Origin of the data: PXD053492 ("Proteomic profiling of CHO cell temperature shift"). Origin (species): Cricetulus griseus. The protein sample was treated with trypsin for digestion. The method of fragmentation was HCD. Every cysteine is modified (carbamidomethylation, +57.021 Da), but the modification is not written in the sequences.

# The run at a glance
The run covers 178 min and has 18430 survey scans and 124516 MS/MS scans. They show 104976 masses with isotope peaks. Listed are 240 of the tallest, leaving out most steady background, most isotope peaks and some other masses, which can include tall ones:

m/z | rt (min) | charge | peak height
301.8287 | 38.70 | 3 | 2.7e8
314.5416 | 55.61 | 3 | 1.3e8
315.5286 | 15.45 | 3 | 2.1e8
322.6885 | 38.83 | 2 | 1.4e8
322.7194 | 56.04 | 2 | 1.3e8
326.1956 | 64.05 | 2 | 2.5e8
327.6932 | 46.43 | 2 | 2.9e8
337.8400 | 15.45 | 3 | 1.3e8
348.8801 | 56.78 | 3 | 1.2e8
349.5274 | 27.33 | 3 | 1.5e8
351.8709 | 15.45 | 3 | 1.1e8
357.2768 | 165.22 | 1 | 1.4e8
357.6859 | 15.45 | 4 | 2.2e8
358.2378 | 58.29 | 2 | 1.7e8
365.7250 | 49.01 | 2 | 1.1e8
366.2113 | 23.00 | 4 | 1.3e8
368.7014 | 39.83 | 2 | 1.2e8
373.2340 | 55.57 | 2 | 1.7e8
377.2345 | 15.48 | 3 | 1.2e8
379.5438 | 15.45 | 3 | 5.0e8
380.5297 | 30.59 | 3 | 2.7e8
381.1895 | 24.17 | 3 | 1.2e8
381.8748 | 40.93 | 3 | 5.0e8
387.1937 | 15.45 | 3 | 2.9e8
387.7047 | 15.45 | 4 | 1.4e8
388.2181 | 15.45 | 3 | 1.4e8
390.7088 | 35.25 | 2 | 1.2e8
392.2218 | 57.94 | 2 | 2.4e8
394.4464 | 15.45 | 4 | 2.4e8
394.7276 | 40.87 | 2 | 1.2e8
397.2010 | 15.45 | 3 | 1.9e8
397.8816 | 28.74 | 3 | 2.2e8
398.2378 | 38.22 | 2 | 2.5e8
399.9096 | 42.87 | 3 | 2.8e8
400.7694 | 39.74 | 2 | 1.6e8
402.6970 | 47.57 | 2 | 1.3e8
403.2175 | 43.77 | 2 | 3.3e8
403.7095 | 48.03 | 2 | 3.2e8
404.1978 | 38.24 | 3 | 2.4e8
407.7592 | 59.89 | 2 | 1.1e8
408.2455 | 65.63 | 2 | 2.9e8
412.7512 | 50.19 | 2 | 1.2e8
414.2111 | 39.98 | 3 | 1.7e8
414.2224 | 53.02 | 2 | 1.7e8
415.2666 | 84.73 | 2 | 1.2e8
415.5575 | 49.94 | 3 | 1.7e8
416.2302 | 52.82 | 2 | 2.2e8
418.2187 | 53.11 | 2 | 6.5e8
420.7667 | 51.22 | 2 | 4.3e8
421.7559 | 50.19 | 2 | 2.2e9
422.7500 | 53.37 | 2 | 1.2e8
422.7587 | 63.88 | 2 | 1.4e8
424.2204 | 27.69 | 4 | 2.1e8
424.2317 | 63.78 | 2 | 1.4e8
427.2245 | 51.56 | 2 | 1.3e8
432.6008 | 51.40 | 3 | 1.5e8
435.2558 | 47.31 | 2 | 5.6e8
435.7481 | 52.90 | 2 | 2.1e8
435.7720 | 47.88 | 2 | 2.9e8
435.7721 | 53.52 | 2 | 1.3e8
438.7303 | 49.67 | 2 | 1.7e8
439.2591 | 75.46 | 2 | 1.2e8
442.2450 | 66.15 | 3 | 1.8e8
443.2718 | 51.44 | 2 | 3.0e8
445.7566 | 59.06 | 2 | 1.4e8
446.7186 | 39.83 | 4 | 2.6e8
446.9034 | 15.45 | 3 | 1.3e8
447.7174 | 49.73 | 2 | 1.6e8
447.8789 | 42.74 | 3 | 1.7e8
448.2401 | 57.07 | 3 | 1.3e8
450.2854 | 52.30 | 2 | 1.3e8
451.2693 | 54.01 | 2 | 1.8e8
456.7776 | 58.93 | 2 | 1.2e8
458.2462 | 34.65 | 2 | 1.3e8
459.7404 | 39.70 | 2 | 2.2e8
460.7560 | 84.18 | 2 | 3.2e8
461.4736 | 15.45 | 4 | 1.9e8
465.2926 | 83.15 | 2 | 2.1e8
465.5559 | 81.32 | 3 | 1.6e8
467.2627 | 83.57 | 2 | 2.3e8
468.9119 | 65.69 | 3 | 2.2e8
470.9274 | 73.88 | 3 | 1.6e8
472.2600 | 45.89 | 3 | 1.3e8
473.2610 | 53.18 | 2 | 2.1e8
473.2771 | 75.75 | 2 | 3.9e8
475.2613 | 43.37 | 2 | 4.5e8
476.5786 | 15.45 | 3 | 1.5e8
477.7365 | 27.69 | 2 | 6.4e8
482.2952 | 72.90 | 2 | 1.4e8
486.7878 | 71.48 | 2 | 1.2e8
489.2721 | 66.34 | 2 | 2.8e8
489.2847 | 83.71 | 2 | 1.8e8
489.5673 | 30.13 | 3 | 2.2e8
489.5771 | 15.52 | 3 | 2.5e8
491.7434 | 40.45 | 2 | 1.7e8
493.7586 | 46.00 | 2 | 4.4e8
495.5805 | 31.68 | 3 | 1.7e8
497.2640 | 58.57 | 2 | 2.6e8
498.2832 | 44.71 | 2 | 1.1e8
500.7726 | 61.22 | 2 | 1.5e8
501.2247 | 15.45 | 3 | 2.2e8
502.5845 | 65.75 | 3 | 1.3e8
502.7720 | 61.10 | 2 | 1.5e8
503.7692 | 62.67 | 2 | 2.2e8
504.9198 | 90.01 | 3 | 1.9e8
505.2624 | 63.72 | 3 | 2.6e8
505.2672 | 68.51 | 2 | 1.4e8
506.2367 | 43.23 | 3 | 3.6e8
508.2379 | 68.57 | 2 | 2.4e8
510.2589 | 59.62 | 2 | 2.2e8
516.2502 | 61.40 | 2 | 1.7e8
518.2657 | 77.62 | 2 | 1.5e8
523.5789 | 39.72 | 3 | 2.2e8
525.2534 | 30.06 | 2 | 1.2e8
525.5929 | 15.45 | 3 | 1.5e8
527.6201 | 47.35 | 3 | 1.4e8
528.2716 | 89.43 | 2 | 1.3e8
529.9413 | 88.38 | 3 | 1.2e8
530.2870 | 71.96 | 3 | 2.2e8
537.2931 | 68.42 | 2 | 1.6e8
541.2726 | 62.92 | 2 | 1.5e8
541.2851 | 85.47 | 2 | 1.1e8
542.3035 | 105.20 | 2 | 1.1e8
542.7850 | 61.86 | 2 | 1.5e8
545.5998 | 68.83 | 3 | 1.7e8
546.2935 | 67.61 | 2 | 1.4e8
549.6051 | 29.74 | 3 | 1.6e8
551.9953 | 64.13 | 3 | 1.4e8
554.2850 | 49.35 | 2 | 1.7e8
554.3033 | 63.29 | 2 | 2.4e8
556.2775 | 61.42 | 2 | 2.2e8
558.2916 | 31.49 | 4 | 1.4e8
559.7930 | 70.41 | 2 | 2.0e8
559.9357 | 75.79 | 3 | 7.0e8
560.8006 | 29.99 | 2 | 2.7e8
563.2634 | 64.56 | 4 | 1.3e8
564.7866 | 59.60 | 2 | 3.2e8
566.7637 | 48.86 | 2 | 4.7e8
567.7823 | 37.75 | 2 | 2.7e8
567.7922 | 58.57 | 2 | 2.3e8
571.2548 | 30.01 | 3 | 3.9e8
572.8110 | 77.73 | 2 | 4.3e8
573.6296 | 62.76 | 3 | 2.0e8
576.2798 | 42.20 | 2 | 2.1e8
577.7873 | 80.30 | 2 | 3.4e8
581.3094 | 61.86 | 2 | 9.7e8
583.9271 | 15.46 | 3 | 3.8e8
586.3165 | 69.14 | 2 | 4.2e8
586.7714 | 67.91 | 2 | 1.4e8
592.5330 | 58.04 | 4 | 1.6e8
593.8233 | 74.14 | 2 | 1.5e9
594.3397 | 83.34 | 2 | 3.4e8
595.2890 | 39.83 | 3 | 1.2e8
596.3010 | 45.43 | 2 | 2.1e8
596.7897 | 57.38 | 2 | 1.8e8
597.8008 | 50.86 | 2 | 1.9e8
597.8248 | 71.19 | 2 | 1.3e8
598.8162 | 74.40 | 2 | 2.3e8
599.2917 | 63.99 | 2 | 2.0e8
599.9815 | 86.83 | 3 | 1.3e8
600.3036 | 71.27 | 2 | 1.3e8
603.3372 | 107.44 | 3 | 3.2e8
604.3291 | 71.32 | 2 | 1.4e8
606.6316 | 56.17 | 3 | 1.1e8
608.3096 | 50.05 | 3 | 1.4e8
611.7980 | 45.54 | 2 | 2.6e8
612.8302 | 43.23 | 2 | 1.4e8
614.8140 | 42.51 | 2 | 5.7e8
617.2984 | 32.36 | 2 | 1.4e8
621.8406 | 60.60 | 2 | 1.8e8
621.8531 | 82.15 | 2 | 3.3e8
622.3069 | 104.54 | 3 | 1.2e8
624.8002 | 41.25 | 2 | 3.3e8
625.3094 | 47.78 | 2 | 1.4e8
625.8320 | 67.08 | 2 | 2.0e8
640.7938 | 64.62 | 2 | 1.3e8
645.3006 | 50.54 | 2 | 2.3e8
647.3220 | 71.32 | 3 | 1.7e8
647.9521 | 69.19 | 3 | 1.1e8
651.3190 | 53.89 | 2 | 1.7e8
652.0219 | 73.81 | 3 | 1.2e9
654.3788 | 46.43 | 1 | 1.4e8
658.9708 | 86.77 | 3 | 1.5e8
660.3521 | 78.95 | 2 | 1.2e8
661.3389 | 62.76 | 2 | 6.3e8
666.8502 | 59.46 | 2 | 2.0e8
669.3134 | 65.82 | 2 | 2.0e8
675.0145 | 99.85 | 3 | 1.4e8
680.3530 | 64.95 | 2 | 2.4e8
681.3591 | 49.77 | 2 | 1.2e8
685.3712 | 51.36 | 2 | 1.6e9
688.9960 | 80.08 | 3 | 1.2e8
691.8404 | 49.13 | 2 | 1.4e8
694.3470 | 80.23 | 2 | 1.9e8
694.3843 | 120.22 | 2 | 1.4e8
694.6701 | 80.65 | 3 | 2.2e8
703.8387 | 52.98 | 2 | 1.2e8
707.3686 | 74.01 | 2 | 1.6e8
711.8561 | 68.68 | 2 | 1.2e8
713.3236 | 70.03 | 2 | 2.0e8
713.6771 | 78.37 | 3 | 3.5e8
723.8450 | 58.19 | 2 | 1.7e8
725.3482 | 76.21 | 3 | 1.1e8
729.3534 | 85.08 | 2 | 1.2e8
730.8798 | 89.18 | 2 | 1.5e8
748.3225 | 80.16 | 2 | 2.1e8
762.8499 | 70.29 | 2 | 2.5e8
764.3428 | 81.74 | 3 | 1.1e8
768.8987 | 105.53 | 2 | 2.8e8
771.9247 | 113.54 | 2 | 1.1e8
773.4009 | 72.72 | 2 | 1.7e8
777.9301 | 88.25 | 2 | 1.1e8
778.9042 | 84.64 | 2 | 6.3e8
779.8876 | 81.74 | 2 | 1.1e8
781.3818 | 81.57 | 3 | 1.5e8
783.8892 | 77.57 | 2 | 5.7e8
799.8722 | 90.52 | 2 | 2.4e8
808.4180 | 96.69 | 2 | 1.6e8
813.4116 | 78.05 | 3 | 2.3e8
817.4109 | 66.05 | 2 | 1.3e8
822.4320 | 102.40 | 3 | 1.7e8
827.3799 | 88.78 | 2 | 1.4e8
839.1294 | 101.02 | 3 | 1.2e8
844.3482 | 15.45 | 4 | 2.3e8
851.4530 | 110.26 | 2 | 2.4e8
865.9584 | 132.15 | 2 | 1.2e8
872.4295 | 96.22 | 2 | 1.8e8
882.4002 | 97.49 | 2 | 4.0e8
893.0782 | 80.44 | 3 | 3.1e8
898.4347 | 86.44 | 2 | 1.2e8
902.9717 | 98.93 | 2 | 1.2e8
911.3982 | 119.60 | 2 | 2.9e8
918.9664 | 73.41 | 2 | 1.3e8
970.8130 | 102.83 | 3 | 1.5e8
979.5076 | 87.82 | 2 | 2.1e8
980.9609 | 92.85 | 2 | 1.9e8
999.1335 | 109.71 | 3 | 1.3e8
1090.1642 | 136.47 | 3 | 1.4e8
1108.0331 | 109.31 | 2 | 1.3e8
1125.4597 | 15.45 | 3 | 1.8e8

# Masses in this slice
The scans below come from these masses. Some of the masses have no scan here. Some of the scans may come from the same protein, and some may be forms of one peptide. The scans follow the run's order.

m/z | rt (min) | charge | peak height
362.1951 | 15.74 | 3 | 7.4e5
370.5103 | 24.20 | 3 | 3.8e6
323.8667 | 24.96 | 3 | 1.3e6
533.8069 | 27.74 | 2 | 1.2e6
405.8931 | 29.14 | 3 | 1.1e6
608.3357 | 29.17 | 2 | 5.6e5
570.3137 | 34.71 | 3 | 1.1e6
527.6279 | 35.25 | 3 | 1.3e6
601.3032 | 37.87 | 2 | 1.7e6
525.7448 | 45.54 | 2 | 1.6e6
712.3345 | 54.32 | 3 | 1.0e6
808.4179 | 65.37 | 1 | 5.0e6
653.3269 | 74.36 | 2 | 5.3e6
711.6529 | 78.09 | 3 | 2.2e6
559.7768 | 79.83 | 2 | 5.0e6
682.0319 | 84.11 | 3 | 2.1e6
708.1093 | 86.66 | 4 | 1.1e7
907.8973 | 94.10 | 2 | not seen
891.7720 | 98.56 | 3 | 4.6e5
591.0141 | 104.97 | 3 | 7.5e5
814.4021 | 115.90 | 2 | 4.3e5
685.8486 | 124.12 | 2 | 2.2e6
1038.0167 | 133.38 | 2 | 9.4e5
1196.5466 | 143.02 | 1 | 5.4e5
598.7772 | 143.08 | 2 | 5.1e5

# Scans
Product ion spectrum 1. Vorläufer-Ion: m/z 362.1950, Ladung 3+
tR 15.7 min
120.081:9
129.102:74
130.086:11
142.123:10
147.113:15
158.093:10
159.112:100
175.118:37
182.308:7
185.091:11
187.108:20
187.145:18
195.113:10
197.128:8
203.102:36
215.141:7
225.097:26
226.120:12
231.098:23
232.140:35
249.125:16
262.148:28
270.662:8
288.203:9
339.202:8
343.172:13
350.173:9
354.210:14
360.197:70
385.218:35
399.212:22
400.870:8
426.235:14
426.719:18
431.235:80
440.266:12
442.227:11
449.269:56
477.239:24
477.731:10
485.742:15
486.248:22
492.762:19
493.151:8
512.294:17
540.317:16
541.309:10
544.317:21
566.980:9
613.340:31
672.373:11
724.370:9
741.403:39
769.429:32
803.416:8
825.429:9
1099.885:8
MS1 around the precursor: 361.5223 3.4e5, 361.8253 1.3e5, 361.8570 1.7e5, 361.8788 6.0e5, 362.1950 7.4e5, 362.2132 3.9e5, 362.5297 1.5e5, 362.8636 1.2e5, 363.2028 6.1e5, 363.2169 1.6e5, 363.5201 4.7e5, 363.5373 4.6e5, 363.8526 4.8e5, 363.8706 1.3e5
Explained peaks: [(175.118, "y1"), (262.148, "y2"), (399.212, "y3"), (512.294, "y4"), (613.340, "y5"), (741.403, "y6"), (486.248, "y8²⁺"), (215.141, "b2"), (158.093, "y1-NH3"), (724.370, "y6-NH3"), (426.719, "y7-H2O²⁺"), (477.239, "y8-H2O²⁺"), (477.731, "y8-NH3²⁺"), (197.128, "b2-H2O"), (187.145, "a2")]
Candidate sequences: {"ITEQTLHSR": "99%"}
From: Translational activator GCN1-like protein (H671_4g13390, A0A061I4X0)

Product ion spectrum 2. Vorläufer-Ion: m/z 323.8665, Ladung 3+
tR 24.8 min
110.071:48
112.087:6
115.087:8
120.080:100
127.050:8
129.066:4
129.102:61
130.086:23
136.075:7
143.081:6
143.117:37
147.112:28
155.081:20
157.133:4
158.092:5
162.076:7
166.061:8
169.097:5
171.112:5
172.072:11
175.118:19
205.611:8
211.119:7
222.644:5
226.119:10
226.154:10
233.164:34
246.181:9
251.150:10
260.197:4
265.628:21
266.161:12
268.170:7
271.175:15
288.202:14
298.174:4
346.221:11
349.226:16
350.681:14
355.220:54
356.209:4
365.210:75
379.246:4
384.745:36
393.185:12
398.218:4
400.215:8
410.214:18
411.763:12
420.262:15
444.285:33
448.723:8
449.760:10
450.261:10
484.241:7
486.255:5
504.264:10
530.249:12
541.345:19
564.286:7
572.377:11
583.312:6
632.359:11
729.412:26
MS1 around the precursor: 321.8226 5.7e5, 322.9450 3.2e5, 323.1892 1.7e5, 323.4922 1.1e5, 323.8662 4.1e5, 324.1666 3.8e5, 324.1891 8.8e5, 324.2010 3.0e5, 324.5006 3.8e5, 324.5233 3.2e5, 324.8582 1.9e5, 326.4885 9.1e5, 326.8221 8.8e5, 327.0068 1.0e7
Explained peaks: [(147.112, "y1"), (260.197, "y2"), (444.285, "y4"), (222.644, "y4²⁺"), (572.377, "y5"), (355.220, "y6²⁺"), (411.763, "y7²⁺"), (398.218, "b3"), (129.102, "y1-H2O"), (130.086, "y1-NH3"), (233.164, "a2"), (298.174, "internal-PSL"), (379.246, "internal-IHK"), (110.071, "immonium H"), (120.080, "immonium F")]
Candidate sequences: {"FIHKPSLK": "99%"}
From: Alpha-1,3/1,6-mannosyltransferase ALG2 (Alg2, A0A3L7I4P5)

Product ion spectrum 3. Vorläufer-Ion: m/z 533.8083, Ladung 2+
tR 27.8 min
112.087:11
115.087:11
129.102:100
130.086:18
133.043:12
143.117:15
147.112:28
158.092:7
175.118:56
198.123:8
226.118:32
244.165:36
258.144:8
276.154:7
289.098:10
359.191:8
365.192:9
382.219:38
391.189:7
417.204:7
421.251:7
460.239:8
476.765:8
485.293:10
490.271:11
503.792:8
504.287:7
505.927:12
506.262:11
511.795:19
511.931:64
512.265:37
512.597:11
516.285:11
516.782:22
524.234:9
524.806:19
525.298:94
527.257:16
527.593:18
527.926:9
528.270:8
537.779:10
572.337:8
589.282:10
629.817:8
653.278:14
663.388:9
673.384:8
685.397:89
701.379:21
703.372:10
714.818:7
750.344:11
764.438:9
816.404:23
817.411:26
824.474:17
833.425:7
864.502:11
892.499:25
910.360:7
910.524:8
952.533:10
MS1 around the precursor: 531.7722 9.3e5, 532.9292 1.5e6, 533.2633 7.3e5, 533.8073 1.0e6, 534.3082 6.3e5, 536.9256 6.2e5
Explained peaks: [(175.118, "y1"), (685.397, "y6"), (421.251, "y7²⁺"), (226.118, "b2"), (382.219, "b3"), (663.388, "b6"), (764.438, "b7"), (892.499, "b8"), (158.092, "y1-NH3"), (824.474, "y7-NH3"), (952.533, "y8-NH3"), (476.765, "y8-NH3²⁺"), (365.192, "b3-NH3"), (198.123, "a2"), (864.502, "a8"), (524.806, "parent-H2O²⁺"), (525.298, "parent-NH3²⁺"), (112.087, "immonium R-NH3")]
Candidate sequences: {"PQRPIATQR": "98%"}
From: Microtubule-associated protein RP/EB family member 1 (Mapre1, G3HE84)

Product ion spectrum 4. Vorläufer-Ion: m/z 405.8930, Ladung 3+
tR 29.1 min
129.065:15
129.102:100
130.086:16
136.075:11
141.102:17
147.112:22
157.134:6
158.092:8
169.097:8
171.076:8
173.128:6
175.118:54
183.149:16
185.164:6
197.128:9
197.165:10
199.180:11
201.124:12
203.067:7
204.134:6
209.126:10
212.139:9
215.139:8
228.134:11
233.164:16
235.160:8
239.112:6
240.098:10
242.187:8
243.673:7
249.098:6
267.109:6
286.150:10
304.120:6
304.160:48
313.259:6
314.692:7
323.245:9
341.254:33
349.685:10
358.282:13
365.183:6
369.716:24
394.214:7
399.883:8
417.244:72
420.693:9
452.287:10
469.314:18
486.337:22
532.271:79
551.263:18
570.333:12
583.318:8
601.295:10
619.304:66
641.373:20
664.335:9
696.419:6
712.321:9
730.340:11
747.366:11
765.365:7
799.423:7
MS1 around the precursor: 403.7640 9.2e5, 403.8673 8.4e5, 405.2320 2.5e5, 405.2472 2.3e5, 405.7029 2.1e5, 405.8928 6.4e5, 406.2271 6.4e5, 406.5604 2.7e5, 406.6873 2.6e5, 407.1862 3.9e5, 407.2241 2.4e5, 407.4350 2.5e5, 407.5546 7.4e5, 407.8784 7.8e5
Explained peaks: [(175.118, "y1"), (304.160, "y2"), (417.244, "y3"), (209.126, "y3²⁺"), (532.271, "y4"), (619.304, "y5"), (747.366, "y6"), (242.187, "b2"), (341.254, "b3"), (469.314, "b4"), (235.160, "b4²⁺"), (799.423, "b7"), (158.092, "y1-NH3"), (286.150, "y2-H2O"), (601.295, "y5-H2O"), (730.340, "y6-NH3"), (365.183, "y6-H2O²⁺"), (323.245, "b3-H2O"), (452.287, "b4-NH3"), (313.259, "a3"), (203.067, "internal-SD"), (228.134, "internal-VQ")]
Candidate sequences: {"KIVQQSDLER": "99%"}
From: Alpha-1,3/1,6-mannosyltransferase ALG2 (Alg2, A0A3L7I4P5)

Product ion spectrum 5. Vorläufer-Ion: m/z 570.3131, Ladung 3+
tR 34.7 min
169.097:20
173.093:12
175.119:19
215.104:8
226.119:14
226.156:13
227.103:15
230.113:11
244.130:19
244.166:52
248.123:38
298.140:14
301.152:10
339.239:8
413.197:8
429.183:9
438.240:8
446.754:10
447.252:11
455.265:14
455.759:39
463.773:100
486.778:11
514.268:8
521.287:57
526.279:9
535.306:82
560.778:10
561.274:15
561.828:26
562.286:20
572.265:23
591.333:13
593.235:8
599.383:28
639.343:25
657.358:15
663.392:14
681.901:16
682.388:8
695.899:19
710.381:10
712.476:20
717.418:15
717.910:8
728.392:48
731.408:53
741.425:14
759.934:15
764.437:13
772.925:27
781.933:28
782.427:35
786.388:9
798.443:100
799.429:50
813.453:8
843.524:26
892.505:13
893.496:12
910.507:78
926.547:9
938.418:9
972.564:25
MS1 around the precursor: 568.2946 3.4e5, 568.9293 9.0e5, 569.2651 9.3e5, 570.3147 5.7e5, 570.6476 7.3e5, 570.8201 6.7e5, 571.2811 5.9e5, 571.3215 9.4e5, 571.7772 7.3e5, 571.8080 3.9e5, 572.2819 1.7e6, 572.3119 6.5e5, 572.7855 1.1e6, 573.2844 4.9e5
Explained peaks: [(248.123, "y2"), (813.453, "y7"), (910.507, "y8"), (455.759, "y8²⁺"), (226.156, "b2"), (339.239, "b3"), (657.358, "b7"), (728.392, "b8"), (799.429, "b9"), (639.343, "b13²⁺"), (695.899, "b14²⁺"), (731.408, "b15²⁺"), (781.933, "b16²⁺"), (230.113, "y2-H2O"), (301.152, "y3-H2O"), (892.505, "y8-H2O"), (893.496, "y8-NH3"), (446.754, "y8-H2O²⁺"), (447.252, "y8-NH3²⁺"), (710.381, "b8-H2O"), (772.925, "b16-H2O²⁺"), (663.392, "internal-PQRPIA")]
Candidate sequences: {"KPLSSGSAAPQRPIATQ": "99%"}
From: Microtubule-associated protein RP/EB family member 1 (Mapre1, G3HE84)

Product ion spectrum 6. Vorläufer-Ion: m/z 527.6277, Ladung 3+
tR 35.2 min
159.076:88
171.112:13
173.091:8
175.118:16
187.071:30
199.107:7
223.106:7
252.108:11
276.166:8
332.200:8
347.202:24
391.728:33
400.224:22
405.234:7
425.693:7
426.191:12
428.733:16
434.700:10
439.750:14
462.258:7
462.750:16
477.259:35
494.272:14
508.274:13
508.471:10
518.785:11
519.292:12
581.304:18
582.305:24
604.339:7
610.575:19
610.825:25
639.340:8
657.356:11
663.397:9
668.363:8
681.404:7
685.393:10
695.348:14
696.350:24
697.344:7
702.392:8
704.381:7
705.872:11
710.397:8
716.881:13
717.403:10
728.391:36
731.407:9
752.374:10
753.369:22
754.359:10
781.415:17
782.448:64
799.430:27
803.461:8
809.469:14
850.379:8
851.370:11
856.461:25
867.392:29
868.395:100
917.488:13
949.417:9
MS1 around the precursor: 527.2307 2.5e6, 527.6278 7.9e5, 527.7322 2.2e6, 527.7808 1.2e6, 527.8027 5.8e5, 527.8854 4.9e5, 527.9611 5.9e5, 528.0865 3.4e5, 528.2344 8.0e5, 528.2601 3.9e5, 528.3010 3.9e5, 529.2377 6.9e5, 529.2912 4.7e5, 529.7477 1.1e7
Compared with scan 5, the neutral mass is about 128.06 Da lighter. Shared peaks include that scan's b7, b8, b9, b13²⁺ and b15²⁺. Shifted by that mass, divided by the ion's charge: scan 5's y7 to 685.393 (y6 here), y8 to 782.448 (y7 here), y8²⁺ to 391.728 (y7²⁺ here).
Explained peaks: [(685.393, "y6"), (782.448, "y7"), (391.728, "y7²⁺"), (657.356, "b7"), (728.391, "b8"), (799.430, "b9"), (400.224, "b9²⁺"), (639.340, "b13²⁺"), (731.407, "b15²⁺"), (173.091, "y2-H2O"), (668.363, "y6-NH3"), (781.415, "b9-H2O"), (582.305, "b12-NH3²⁺")]
Candidate sequences: {"KPLSSGSAAPQRPIAT": "90%"}
From: Microtubule-associated protein RP/EB family member 1 (Mapre1, G3HE84)

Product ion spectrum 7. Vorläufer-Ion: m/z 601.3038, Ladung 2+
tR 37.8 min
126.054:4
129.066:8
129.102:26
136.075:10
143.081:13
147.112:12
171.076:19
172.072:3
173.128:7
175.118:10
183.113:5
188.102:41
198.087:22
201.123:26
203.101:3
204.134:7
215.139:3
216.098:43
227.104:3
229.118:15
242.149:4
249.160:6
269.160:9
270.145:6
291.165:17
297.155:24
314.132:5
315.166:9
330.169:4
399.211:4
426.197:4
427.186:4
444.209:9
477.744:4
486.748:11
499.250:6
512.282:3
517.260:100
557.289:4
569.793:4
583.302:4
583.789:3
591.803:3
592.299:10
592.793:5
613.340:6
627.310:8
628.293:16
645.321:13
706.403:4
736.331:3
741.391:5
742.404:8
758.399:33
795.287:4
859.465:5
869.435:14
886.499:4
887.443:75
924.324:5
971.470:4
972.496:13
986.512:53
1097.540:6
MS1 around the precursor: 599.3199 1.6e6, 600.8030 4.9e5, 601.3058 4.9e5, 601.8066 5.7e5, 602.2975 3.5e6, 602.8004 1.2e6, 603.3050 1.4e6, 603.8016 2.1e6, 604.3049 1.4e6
Explained peaks: [(147.112, "y1"), (204.134, "y2"), (291.165, "y3"), (517.260, "y5"), (645.321, "y6"), (758.399, "y7"), (887.443, "y8"), (986.512, "y9"), (216.098, "b2"), (315.166, "b3"), (444.209, "b4"), (557.289, "b5"), (129.102, "y1-H2O"), (499.250, "y5-H2O"), (627.310, "y6-H2O"), (628.293, "y6-NH3"), (869.435, "y8-H2O"), (198.087, "b2-H2O"), (297.155, "b3-H2O"), (426.197, "b4-H2O"), (427.186, "b4-NH3"), (188.102, "a2"), (592.299, "parent-H2O²⁺"), (592.793, "parent-NH3²⁺"), (173.128, "internal-TV-CO"), (183.113, "internal-TV-H2O"), (201.123, "internal-TV"), (227.104, "internal-PE"), (229.118, "internal-VE"), (242.149, "internal-LQ"), (314.132, "internal-PES")]
Candidate sequences: {"NTVELQPESGK": "99%"}
From: Protein phosphatase 1G (Ppm1g, A0A8C2ME51)

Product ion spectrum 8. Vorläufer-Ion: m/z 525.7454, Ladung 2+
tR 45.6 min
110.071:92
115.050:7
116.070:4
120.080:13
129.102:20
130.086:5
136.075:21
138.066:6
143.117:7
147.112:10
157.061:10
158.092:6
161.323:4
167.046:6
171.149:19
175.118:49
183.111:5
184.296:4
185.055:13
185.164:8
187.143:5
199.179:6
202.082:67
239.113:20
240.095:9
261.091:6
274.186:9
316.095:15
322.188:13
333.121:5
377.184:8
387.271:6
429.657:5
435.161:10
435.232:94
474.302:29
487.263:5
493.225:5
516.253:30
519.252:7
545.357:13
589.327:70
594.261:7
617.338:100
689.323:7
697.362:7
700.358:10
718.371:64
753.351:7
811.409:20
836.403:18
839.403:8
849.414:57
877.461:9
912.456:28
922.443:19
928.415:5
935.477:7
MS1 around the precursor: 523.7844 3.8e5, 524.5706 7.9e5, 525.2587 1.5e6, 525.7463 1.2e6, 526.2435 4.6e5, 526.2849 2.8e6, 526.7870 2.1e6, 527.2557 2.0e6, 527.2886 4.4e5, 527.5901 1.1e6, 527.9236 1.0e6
Explained peaks: [(175.118, "y1"), (274.186, "y2"), (387.271, "y3"), (474.302, "y4"), (589.327, "y5"), (718.371, "y6"), (849.414, "y7"), (202.082, "b2"), (333.121, "b3"), (158.092, "y1-NH3"), (700.358, "y6-H2O"), (185.055, "b2-NH3"), (316.095, "b3-NH3")]
Candidate sequences: {"SNMEDSIVR": "99%"}
From: Cullin-5 (Cul5, A0A8C2N202)

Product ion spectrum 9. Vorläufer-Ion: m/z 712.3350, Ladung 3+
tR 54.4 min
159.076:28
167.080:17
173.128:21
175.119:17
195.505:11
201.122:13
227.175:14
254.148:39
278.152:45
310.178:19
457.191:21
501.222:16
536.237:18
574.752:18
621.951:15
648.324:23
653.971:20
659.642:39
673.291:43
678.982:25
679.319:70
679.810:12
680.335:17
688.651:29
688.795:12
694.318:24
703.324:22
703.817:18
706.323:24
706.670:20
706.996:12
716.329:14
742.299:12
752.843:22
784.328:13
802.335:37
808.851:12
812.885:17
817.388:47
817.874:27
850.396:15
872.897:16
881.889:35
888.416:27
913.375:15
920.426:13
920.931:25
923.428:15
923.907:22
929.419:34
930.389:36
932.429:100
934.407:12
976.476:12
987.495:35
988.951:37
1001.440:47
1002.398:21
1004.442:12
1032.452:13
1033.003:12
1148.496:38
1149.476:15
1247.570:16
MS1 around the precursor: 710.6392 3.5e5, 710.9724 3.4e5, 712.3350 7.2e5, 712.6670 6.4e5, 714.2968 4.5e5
Explained peaks: [(278.152, "y2"), (536.237, "y4"), (673.291, "y5"), (802.335, "y6"), (930.389, "y7"), (1001.440, "y8"), (501.222, "y8²⁺"), (1148.496, "y9"), (574.752, "y9²⁺"), (1247.570, "y10"), (688.795, "y11²⁺"), (752.843, "y12²⁺"), (817.388, "y13²⁺"), (881.889, "y14²⁺"), (932.429, "y15²⁺"), (621.951, "y15³⁺"), (988.951, "y16²⁺"), (659.642, "y16³⁺"), (688.651, "y17³⁺"), (159.076, "b2"), (888.416, "b8"), (987.495, "b9"), (929.419, "b16²⁺"), (784.328, "y6-H2O"), (913.375, "y7-NH3"), (457.191, "y7-NH3²⁺"), (679.810, "y11-H2O²⁺"), (808.851, "y13-NH3²⁺"), (872.897, "y14-H2O²⁺"), (923.428, "y15-H2O²⁺"), (923.907, "y15-NH3²⁺"), (254.148, "b3-H2O"), (920.426, "b16-H2O²⁺"), (920.931, "b16-NH3²⁺"), (706.323, "parent-H2O³⁺"), (706.670, "parent-NH3³⁺"), (173.128, "internal-SL-CO"), (201.122, "internal-SL")]
Candidate sequences: {"ASLTEEKEVFAQEHEEMK": "99%"}
From: Malic enzyme (A0A8C2QNI5)

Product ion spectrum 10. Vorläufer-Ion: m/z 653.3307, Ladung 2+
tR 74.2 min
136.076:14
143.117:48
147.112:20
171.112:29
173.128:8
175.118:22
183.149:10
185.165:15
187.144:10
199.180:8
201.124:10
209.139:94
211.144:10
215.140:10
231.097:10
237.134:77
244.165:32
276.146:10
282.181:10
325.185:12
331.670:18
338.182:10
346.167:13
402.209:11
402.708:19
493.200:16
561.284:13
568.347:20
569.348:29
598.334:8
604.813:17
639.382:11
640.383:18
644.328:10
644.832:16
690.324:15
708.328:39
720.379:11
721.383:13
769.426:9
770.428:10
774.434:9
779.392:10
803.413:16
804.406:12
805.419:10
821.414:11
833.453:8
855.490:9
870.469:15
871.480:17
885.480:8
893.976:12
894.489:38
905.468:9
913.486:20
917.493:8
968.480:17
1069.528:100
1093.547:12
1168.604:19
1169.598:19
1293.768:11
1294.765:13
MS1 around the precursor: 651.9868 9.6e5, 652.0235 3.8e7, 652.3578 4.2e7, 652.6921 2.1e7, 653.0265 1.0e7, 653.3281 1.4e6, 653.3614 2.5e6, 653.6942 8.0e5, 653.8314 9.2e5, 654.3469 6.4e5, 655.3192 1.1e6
Explained peaks: [(175.118, "y1"), (708.328, "y6"), (821.414, "y7"), (968.480, "y8"), (1069.528, "y9"), (1168.604, "y10"), (237.134, "b2"), (338.182, "b3"), (598.334, "b5"), (690.324, "y6-H2O"), (402.209, "y7-H2O²⁺"), (209.139, "a2"), (644.328, "parent-H2O²⁺"), (1169.598, "y10 13C")]
Candidate sequences: {"HVTFLPSFSDR": "99%"}
From: Alpha-1,3/1,6-mannosyltransferase ALG2 (Alg2, A0A3L7I4P5)

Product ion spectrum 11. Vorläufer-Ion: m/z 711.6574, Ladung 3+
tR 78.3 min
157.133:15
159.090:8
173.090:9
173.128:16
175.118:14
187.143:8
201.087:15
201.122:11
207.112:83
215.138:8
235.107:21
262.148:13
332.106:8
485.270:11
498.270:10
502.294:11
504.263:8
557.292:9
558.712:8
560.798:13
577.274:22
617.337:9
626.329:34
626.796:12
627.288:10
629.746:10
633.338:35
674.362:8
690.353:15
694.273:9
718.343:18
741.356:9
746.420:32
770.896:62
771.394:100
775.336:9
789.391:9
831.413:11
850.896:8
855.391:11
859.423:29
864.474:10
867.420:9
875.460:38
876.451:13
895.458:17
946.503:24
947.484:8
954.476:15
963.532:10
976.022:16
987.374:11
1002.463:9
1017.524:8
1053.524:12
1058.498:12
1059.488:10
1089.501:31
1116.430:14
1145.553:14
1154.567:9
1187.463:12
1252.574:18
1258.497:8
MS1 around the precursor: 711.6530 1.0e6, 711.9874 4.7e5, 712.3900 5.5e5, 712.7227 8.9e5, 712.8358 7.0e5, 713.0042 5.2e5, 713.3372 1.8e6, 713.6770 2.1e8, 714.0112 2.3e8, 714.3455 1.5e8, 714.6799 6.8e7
Explained peaks: [(502.294, "y4"), (633.338, "y5"), (746.420, "y6"), (875.460, "y7"), (946.503, "y8"), (1017.524, "y9"), (987.374, "b10"), (1116.430, "b11"), (558.712, "b11²⁺"), (1187.463, "b12"), (1258.497, "b13"), (629.746, "b13²⁺"), (694.273, "b14²⁺"), (485.270, "y4-NH3")]
Candidate sequences: {"KNPGMGN[Deamidated]GDDEAAELMQQVK": "60%", "KN[Deamidated]PGMGNGDDEAAELMQQVK": "20%", "something else": "20%"}
The fragments leave the site open.
From: Microtubule-associated protein RP/EB family member 1 (Mapre1, G3HE84), if the peptide is right

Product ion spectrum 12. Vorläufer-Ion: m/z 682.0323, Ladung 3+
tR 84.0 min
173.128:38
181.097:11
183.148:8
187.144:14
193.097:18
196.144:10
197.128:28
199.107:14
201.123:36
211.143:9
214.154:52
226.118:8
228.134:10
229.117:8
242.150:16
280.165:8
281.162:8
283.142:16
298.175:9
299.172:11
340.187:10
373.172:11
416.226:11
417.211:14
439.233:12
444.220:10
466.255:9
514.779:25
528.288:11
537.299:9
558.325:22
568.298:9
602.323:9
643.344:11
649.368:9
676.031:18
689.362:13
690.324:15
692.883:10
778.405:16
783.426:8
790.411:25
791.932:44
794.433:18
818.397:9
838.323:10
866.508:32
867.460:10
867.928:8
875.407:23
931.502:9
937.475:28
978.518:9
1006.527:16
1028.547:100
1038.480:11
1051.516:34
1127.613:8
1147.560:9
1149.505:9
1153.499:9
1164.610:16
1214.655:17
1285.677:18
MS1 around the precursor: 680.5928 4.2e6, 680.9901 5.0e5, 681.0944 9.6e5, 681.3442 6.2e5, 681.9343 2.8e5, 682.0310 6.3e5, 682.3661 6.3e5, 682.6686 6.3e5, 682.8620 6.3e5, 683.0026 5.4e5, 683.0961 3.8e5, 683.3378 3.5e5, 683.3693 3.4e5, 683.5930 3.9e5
Explained peaks: [(794.433, "y7"), (931.502, "y8"), (466.255, "y8²⁺"), (1028.547, "y9"), (514.779, "y9²⁺"), (1127.613, "y10"), (1214.655, "y11"), (1285.677, "y12"), (643.344, "y12²⁺"), (692.883, "y13²⁺"), (791.932, "y15²⁺"), (242.150, "b2"), (299.172, "b3"), (783.426, "y15-NH3²⁺"), (281.162, "b3-H2O"), (444.220, "b4-H2O"), (214.154, "a2"), (676.031, "parent-H2O³⁺"), (280.165, "internal-PTV-H2O"), (298.175, "internal-PTV")]
Candidate sequences: {"QIGYPTVASVPHSIINGYK": "99%"}
From: Translational activator GCN1-like protein (H671_4g13390, A0A061I4X0)

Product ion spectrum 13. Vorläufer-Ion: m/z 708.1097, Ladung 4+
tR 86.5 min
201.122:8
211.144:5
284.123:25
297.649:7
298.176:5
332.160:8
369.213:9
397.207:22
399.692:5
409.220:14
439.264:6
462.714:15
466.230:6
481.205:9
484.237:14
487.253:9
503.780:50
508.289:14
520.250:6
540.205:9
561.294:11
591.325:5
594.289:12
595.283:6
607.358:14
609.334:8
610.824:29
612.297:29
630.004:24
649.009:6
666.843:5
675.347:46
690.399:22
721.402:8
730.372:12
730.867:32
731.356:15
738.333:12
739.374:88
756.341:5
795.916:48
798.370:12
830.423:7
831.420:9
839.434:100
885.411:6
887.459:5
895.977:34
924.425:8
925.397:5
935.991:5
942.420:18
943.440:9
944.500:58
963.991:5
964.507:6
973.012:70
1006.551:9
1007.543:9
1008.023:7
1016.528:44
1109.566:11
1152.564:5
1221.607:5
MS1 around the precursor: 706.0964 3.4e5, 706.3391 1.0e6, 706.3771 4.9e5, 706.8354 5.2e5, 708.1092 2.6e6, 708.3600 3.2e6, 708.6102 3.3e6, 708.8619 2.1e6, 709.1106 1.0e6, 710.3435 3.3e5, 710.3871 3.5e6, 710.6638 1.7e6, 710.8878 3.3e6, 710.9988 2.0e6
Explained peaks: [(721.402, "y6"), (1006.551, "y8"), (503.780, "y8²⁺"), (561.294, "y9²⁺"), (610.824, "y10²⁺"), (675.347, "y11²⁺"), (739.374, "y12²⁺"), (795.916, "y13²⁺"), (839.434, "y14²⁺"), (895.977, "y15²⁺"), (944.500, "y16²⁺"), (630.004, "y16³⁺"), (973.012, "y17²⁺"), (649.009, "y17³⁺"), (1016.528, "y18²⁺"), (1109.566, "y19²⁺"), (284.123, "b3"), (397.207, "b4"), (484.237, "b5"), (612.297, "b6"), (798.370, "b7"), (885.411, "b8"), (942.420, "b9"), (1152.564, "b11"), (730.372, "y12-H2O²⁺"), (730.867, "y12-NH3²⁺"), (830.423, "y14-H2O²⁺"), (887.459, "y15-NH3²⁺"), (935.991, "y16-NH3²⁺"), (964.507, "y17-NH3²⁺"), (1008.023, "y18-NH3²⁺"), (466.230, "b5-H2O"), (594.289, "b6-H2O"), (924.425, "b9-H2O"), (925.397, "b9-NH3"), (369.213, "a4"), (201.122, "internal-IS"), (211.144, "internal-PL"), (298.176, "internal-PLS")]
Candidate sequences: {"PADISQWSGPLSLQEVDERPQHALR": "99%"}
From: Phosphatidylethanolamine-binding protein 1 (Pebp1, A0A8C2MPJ6)

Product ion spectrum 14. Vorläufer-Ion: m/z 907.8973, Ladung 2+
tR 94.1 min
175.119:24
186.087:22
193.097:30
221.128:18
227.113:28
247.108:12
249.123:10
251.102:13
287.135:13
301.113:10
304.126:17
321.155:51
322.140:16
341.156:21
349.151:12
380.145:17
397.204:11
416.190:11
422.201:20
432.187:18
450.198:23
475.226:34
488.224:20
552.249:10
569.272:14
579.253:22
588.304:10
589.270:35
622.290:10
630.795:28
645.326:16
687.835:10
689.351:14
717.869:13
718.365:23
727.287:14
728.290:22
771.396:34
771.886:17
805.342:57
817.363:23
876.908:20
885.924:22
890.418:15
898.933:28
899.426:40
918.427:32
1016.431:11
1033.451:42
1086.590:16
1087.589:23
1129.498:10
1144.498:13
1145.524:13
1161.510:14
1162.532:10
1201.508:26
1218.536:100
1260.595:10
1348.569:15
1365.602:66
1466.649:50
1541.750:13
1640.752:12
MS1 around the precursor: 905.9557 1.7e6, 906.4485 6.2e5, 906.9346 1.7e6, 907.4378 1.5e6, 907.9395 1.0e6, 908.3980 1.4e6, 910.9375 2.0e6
Explained peaks: [(227.113, "y2"), (341.156, "y3"), (488.224, "y4"), (589.270, "y5"), (805.342, "y7"), (918.427, "y8"), (1033.451, "y9"), (1161.510, "y10"), (1218.536, "y11"), (1365.602, "y12"), (1466.649, "y13"), (186.087, "b3"), (349.151, "b4"), (450.198, "b5"), (1016.431, "y9-NH3"), (1201.508, "y11-NH3"), (1348.569, "y12-NH3"), (432.187, "b5-H2O"), (579.253, "b6-H2O"), (321.155, "a4"), (422.201, "a5"), (221.128, "internal-TF-CO"), (249.123, "internal-TF"), (301.113, "internal-GQD"), (304.126, "internal-GYT-H2O"), (322.140, "internal-GYT")]
Candidate sequences: {"GAGYTFGQDISETFNHA": "99%"}
From: Serine/threonine-protein phosphatase (I79_005760, G3H627)

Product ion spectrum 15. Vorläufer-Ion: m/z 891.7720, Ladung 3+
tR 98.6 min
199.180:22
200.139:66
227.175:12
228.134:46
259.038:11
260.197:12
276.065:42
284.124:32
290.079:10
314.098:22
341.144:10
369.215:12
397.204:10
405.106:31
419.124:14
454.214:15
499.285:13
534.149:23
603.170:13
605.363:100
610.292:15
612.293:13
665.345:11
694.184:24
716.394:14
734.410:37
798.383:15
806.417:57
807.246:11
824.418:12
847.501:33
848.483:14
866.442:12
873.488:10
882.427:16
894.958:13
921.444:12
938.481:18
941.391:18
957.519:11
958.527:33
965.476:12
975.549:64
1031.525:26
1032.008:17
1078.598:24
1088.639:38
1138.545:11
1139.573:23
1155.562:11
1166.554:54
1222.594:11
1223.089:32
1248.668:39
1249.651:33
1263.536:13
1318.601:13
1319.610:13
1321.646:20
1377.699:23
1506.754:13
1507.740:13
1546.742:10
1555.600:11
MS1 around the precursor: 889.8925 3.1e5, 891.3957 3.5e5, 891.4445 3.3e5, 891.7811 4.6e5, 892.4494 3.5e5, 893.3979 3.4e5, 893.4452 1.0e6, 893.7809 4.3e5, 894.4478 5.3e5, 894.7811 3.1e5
Relative to scan 13, this peptide measures about 156.12 Da lighter. Shared peaks include scan 13's b3, b4, b6 and b7. Moved by the same mass, divided by the ion's charge: that scan's y16²⁺ to 866.442 (y15²⁺ here), y17²⁺ to 894.958 (y16²⁺ here), y18²⁺ to 938.481 (y17²⁺ here), y19²⁺ to 1031.525 (y18²⁺ here).
Explained peaks: [(965.476, "y8"), (1321.646, "y11"), (866.442, "y15²⁺"), (894.958, "y16²⁺"), (938.481, "y17²⁺"), (1031.525, "y18²⁺"), (284.124, "b3"), (397.204, "b4"), (612.293, "b6"), (798.383, "b7"), (1222.594, "b12-NH3"), (369.215, "a4")]
Candidate sequences: {"PADISQWSGPLSLQEVDERPQHAL": "90%"}
From: Phosphatidylethanolamine-binding protein 1 (Pebp1, A0A8C2MPJ6)

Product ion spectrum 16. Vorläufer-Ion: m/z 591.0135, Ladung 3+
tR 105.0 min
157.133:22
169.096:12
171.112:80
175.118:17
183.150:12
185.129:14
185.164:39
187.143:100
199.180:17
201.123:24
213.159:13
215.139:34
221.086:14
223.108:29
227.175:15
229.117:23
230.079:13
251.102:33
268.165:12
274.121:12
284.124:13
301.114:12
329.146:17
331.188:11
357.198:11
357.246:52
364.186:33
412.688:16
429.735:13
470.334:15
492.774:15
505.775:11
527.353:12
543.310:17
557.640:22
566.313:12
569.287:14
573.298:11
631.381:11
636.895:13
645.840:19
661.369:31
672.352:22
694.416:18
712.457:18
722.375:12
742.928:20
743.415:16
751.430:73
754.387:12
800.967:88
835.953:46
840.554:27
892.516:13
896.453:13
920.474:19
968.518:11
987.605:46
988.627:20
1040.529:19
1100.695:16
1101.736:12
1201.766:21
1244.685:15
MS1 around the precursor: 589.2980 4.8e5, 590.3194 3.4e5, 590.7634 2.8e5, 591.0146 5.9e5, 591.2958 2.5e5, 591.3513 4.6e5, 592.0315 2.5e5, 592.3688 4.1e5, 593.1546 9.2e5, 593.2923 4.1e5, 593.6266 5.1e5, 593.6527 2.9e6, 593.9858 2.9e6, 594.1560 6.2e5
Explained peaks: [(357.246, "y3"), (470.334, "y4"), (712.457, "y6"), (840.554, "y7"), (987.605, "y8"), (1100.695, "y9"), (1201.766, "y10"), (636.895, "y11²⁺"), (694.416, "y12²⁺"), (751.430, "y13²⁺"), (800.967, "y14²⁺"), (171.112, "b2"), (742.928, "y13-NH3²⁺"), (301.114, "internal-NDA"), (329.146, "internal-VND")]
Candidate sequences: {"AVVNDATIFKLELPLK": "99%"}
From: Cullin-5 (Cul5, A0A8C2N202)

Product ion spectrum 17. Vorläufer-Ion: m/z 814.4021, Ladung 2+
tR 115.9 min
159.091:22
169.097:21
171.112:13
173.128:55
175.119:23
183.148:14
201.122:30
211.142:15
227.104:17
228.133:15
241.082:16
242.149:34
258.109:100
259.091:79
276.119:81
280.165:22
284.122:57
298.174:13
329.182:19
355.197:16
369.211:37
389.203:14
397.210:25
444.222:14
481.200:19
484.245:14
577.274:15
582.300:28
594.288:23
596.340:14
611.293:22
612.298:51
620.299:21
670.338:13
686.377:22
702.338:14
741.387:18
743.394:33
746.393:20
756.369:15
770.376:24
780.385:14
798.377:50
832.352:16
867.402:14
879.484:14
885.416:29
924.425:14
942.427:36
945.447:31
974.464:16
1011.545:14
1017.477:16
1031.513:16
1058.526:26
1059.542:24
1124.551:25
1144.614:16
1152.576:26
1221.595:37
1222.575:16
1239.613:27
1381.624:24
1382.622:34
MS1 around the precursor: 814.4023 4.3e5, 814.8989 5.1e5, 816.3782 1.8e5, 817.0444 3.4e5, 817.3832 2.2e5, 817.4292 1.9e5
Compared with scan 15, this peptide measures about 1045.50 Da lighter. The peaks in common include scan 15's b3, b4, b6 and b7.
Explained peaks: [(276.119, "y2"), (389.203, "y3"), (686.377, "y6"), (743.394, "y7"), (169.097, "b2"), (284.122, "b3"), (397.210, "b4"), (484.245, "b5"), (612.298, "b6"), (798.377, "b7"), (885.416, "b8"), (942.427, "b9"), (1152.576, "b11"), (1239.613, "b12"), (258.109, "y2-H2O"), (259.091, "y2-NH3"), (594.288, "b6-H2O"), (867.402, "b8-H2O"), (924.425, "b9-H2O"), (1221.595, "b12-H2O"), (1222.575, "b12-NH3"), (369.211, "a4"), (173.128, "internal-IS-CO"), (201.122, "internal-IS"), (242.149, "internal-LQ"), (280.165, "internal-PLS-H2O"), (298.174, "internal-PLS"), (329.182, "internal-ISQ"), (355.197, "internal-SGPL"), (159.091, "immonium W")]
Candidate sequences: {"PADISQWSGPLSLQE": "99%"}
From: Phosphatidylethanolamine-binding protein 1 (Pebp1, A0A8C2MPJ6)

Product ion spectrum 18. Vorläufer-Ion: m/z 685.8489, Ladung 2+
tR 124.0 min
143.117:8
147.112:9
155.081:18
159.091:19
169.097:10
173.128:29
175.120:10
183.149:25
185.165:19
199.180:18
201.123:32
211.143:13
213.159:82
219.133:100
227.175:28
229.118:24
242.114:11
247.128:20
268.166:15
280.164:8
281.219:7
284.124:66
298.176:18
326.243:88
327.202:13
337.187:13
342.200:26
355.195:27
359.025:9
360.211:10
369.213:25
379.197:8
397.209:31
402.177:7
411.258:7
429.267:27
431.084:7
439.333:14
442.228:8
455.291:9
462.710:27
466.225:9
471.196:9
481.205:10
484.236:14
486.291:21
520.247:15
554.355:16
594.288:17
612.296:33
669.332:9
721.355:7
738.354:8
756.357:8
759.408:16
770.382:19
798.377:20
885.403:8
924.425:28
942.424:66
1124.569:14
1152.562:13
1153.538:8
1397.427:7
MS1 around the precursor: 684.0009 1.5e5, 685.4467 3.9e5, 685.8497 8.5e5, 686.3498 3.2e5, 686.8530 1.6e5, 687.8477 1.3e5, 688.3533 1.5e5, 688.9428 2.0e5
Relative to scan 17, the neutral mass is about 257.11 Da lighter. Shared peaks include scan 17's b3, b4, b5, b6, b7, b8, b9 and b11. Shifted by that mass: scan 17's y6 to 429.267 (y4 here), y7 to 486.291 (y5 here).
Explained peaks: [(219.133, "y2"), (429.267, "y4"), (486.291, "y5"), (759.408, "y7"), (169.097, "b2"), (284.124, "b3"), (397.209, "b4"), (484.236, "b5"), (612.296, "b6"), (798.377, "b7"), (885.403, "b8"), (942.424, "b9"), (1152.562, "b11"), (201.123, "y2-H2O"), (411.258, "y4-H2O"), (379.197, "b4-H2O"), (466.225, "b5-H2O"), (594.288, "b6-H2O"), (924.425, "b9-H2O"), (369.213, "a4"), (770.382, "a7"), (1124.569, "a11"), (155.081, "internal-GP"), (183.149, "internal-PL-CO"), (211.143, "internal-PL"), (229.118, "internal-DI"), (242.114, "internal-SGP"), (268.166, "internal-GPL"), (280.164, "internal-PLS-H2O"), (298.176, "internal-PLS"), (355.195, "internal-SGPL"), (402.177, "internal-SQW"), (159.091, "immonium W")]
Candidate sequences: {"PADISQWSGPLSL": "99%"}
From: Phosphatidylethanolamine-binding protein 1 (Pebp1, A0A8C2MPJ6)

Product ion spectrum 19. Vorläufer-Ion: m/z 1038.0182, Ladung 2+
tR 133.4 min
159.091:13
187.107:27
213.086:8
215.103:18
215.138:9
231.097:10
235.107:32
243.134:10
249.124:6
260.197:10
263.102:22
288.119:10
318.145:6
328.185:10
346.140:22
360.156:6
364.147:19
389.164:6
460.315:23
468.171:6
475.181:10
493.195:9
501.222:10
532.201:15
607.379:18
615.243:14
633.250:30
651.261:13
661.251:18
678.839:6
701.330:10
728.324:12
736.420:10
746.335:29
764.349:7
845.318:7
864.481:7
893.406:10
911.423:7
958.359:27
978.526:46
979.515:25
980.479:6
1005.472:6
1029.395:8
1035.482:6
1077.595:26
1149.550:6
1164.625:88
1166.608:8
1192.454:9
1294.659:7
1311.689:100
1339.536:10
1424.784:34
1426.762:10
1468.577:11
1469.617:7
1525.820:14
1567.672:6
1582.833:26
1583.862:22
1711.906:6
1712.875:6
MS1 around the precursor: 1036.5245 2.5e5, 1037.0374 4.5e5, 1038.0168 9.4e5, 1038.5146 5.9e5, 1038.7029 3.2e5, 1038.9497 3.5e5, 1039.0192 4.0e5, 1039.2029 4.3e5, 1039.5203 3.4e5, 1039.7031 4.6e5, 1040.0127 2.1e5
Explained peaks: [(260.197, "y2"), (460.315, "y4"), (607.379, "y5"), (736.420, "y6"), (864.481, "y7"), (978.526, "y8"), (1077.595, "y9"), (1164.625, "y10"), (1311.689, "y11"), (1424.784, "y12"), (1525.820, "y13"), (1582.833, "y14"), (1711.906, "y15"), (263.102, "b2"), (364.147, "b3"), (493.195, "b4"), (651.261, "b6"), (764.349, "b7"), (911.423, "b8"), (1294.659, "y11-NH3"), (346.140, "b3-H2O"), (475.181, "b4-H2O"), (532.201, "b5-H2O"), (633.250, "b6-H2O"), (746.335, "b7-H2O"), (893.406, "b8-H2O"), (235.107, "a2"), (187.107, "internal-SV"), (213.086, "internal-TE-H2O"), (215.138, "internal-TL"), (231.097, "internal-TE"), (249.124, "internal-FT"), (288.119, "internal-TEG"), (389.164, "internal-TEGT")]
Candidate sequences: {"DFTEGTLFSVNQEFSLIK": "99%"}
From: Cullin-5 (Cul5, A0A8C2N202)

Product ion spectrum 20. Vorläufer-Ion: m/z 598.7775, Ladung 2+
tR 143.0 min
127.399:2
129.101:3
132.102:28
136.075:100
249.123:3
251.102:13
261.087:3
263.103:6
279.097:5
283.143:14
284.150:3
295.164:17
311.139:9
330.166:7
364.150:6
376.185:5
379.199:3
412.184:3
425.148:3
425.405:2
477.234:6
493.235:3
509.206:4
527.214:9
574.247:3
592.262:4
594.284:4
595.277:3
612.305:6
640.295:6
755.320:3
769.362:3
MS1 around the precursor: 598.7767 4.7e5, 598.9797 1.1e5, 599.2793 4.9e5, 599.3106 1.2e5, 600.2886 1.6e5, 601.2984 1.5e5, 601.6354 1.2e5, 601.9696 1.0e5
Explained peaks: [(132.102, "y1"), (295.164, "y2"), (311.139, "b2"), (412.184, "b3"), (527.214, "b4"), (640.295, "b5"), (509.206, "b4-H2O"), (769.362, "b6-H2O"), (283.143, "a2"), (612.305, "a5"), (249.123, "internal-FT"), (251.102, "internal-DY-CO"), (263.103, "internal-FD"), (279.097, "internal-DY"), (330.166, "internal-TDL"), (364.150, "internal-FTD"), (376.185, "internal-DLF"), (477.234, "internal-FTDL"), (136.075, "immonium Y")]
Candidate sequences: {"YFTDLFDYL": "99%"}
From: Serine/threonine-protein phosphatase (I79_005760, G3H627)

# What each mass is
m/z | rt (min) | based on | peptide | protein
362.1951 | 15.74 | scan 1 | ITEQTLHSR | Translational activator GCN1-like protein (A0A061I4X0)
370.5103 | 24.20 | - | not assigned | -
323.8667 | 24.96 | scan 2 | FIHKPSLK | Alg2
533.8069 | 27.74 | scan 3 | PQRPIATQR | Mapre1
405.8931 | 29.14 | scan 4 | KIVQQSDLER | Alg2
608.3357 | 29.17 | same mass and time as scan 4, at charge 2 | KIVQQSDLER | Alg2
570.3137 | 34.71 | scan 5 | KPLSSGSAAPQRPIATQ | Mapre1
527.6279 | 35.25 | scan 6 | KPLSSGSAAPQRPIAT | Mapre1
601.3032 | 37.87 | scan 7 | NTVELQPESGK | Ppm1g
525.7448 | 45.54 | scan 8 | SNMEDSIVR | Cul5
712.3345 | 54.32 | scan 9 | ASLTEEKEVFAQEHEEMK | Malic enzyme (A0A8C2QNI5)
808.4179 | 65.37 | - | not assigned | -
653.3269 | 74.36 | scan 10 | HVTFLPSFSDR | Alg2
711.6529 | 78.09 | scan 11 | KNPGMGN[Deamidated]GDDEAAELMQQVK (uncertain) | Mapre1, if the peptide is right
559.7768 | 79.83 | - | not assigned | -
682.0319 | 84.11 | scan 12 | QIGYPTVASVPHSIINGYK | Translational activator GCN1-like protein (A0A061I4X0)
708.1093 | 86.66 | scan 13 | PADISQWSGPLSLQEVDERPQHALR | Pebp1
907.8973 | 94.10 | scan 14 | GAGYTFGQDISETFNHA | Serine/threonine-protein phosphatase (G3H627)
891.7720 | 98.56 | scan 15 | PADISQWSGPLSLQEVDERPQHAL | Pebp1
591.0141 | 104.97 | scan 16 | AVVNDATIFKLELPLK | Cul5
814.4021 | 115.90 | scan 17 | PADISQWSGPLSLQE | Pebp1
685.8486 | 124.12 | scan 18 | PADISQWSGPLSL | Pebp1
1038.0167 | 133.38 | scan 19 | DFTEGTLFSVNQEFSLIK | Cul5
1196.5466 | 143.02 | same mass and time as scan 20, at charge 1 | YFTDLFDYL | Serine/threonine-protein phosphatase (G3H627)
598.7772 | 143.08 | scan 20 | YFTDLFDYL | Serine/threonine-protein phosphatase (G3H627)

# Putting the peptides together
- Scans 1 and 12: 2 peptides of Translational activator GCN1-like protein (H671_4g13390, A0A061I4X0). These scans cover residues 30-38 and 63-81 of its 2654 residues.
- Scans 2, 4 and 10: 3 peptides of Alpha-1,3/1,6-mannosyltransferase ALG2 (Alg2, A0A3L7I4P5). These scans cover residues 286-306 and 376-383 of its 415 residues.
- Scans 3, 5 and 6: 3 peptides of Microtubule-associated protein RP/EB family member 1 (Mapre1, G3HE84). These scans cover residues 151-168 of its 268 residues. Scan 11 may belong here too.
- Scans 8, 16 and 19: 3 peptides of Cullin-5 (Cul5, A0A8C2N202). These scans cover residues 197-205, 417-432 and 701-718 of its 822 residues.
- Scans 13, 15, 17 and 18: 4 peptides of Phosphatidylethanolamine-binding protein 1 (Pebp1, A0A8C2MPJ6). These scans cover residues 2-26 of its 207 residues.
- Scans 14 and 20: 2 peptides of Serine/threonine-protein phosphatase (I79_005760, G3H627). These scans cover residues 192-200 and 262-278 of its 356 residues.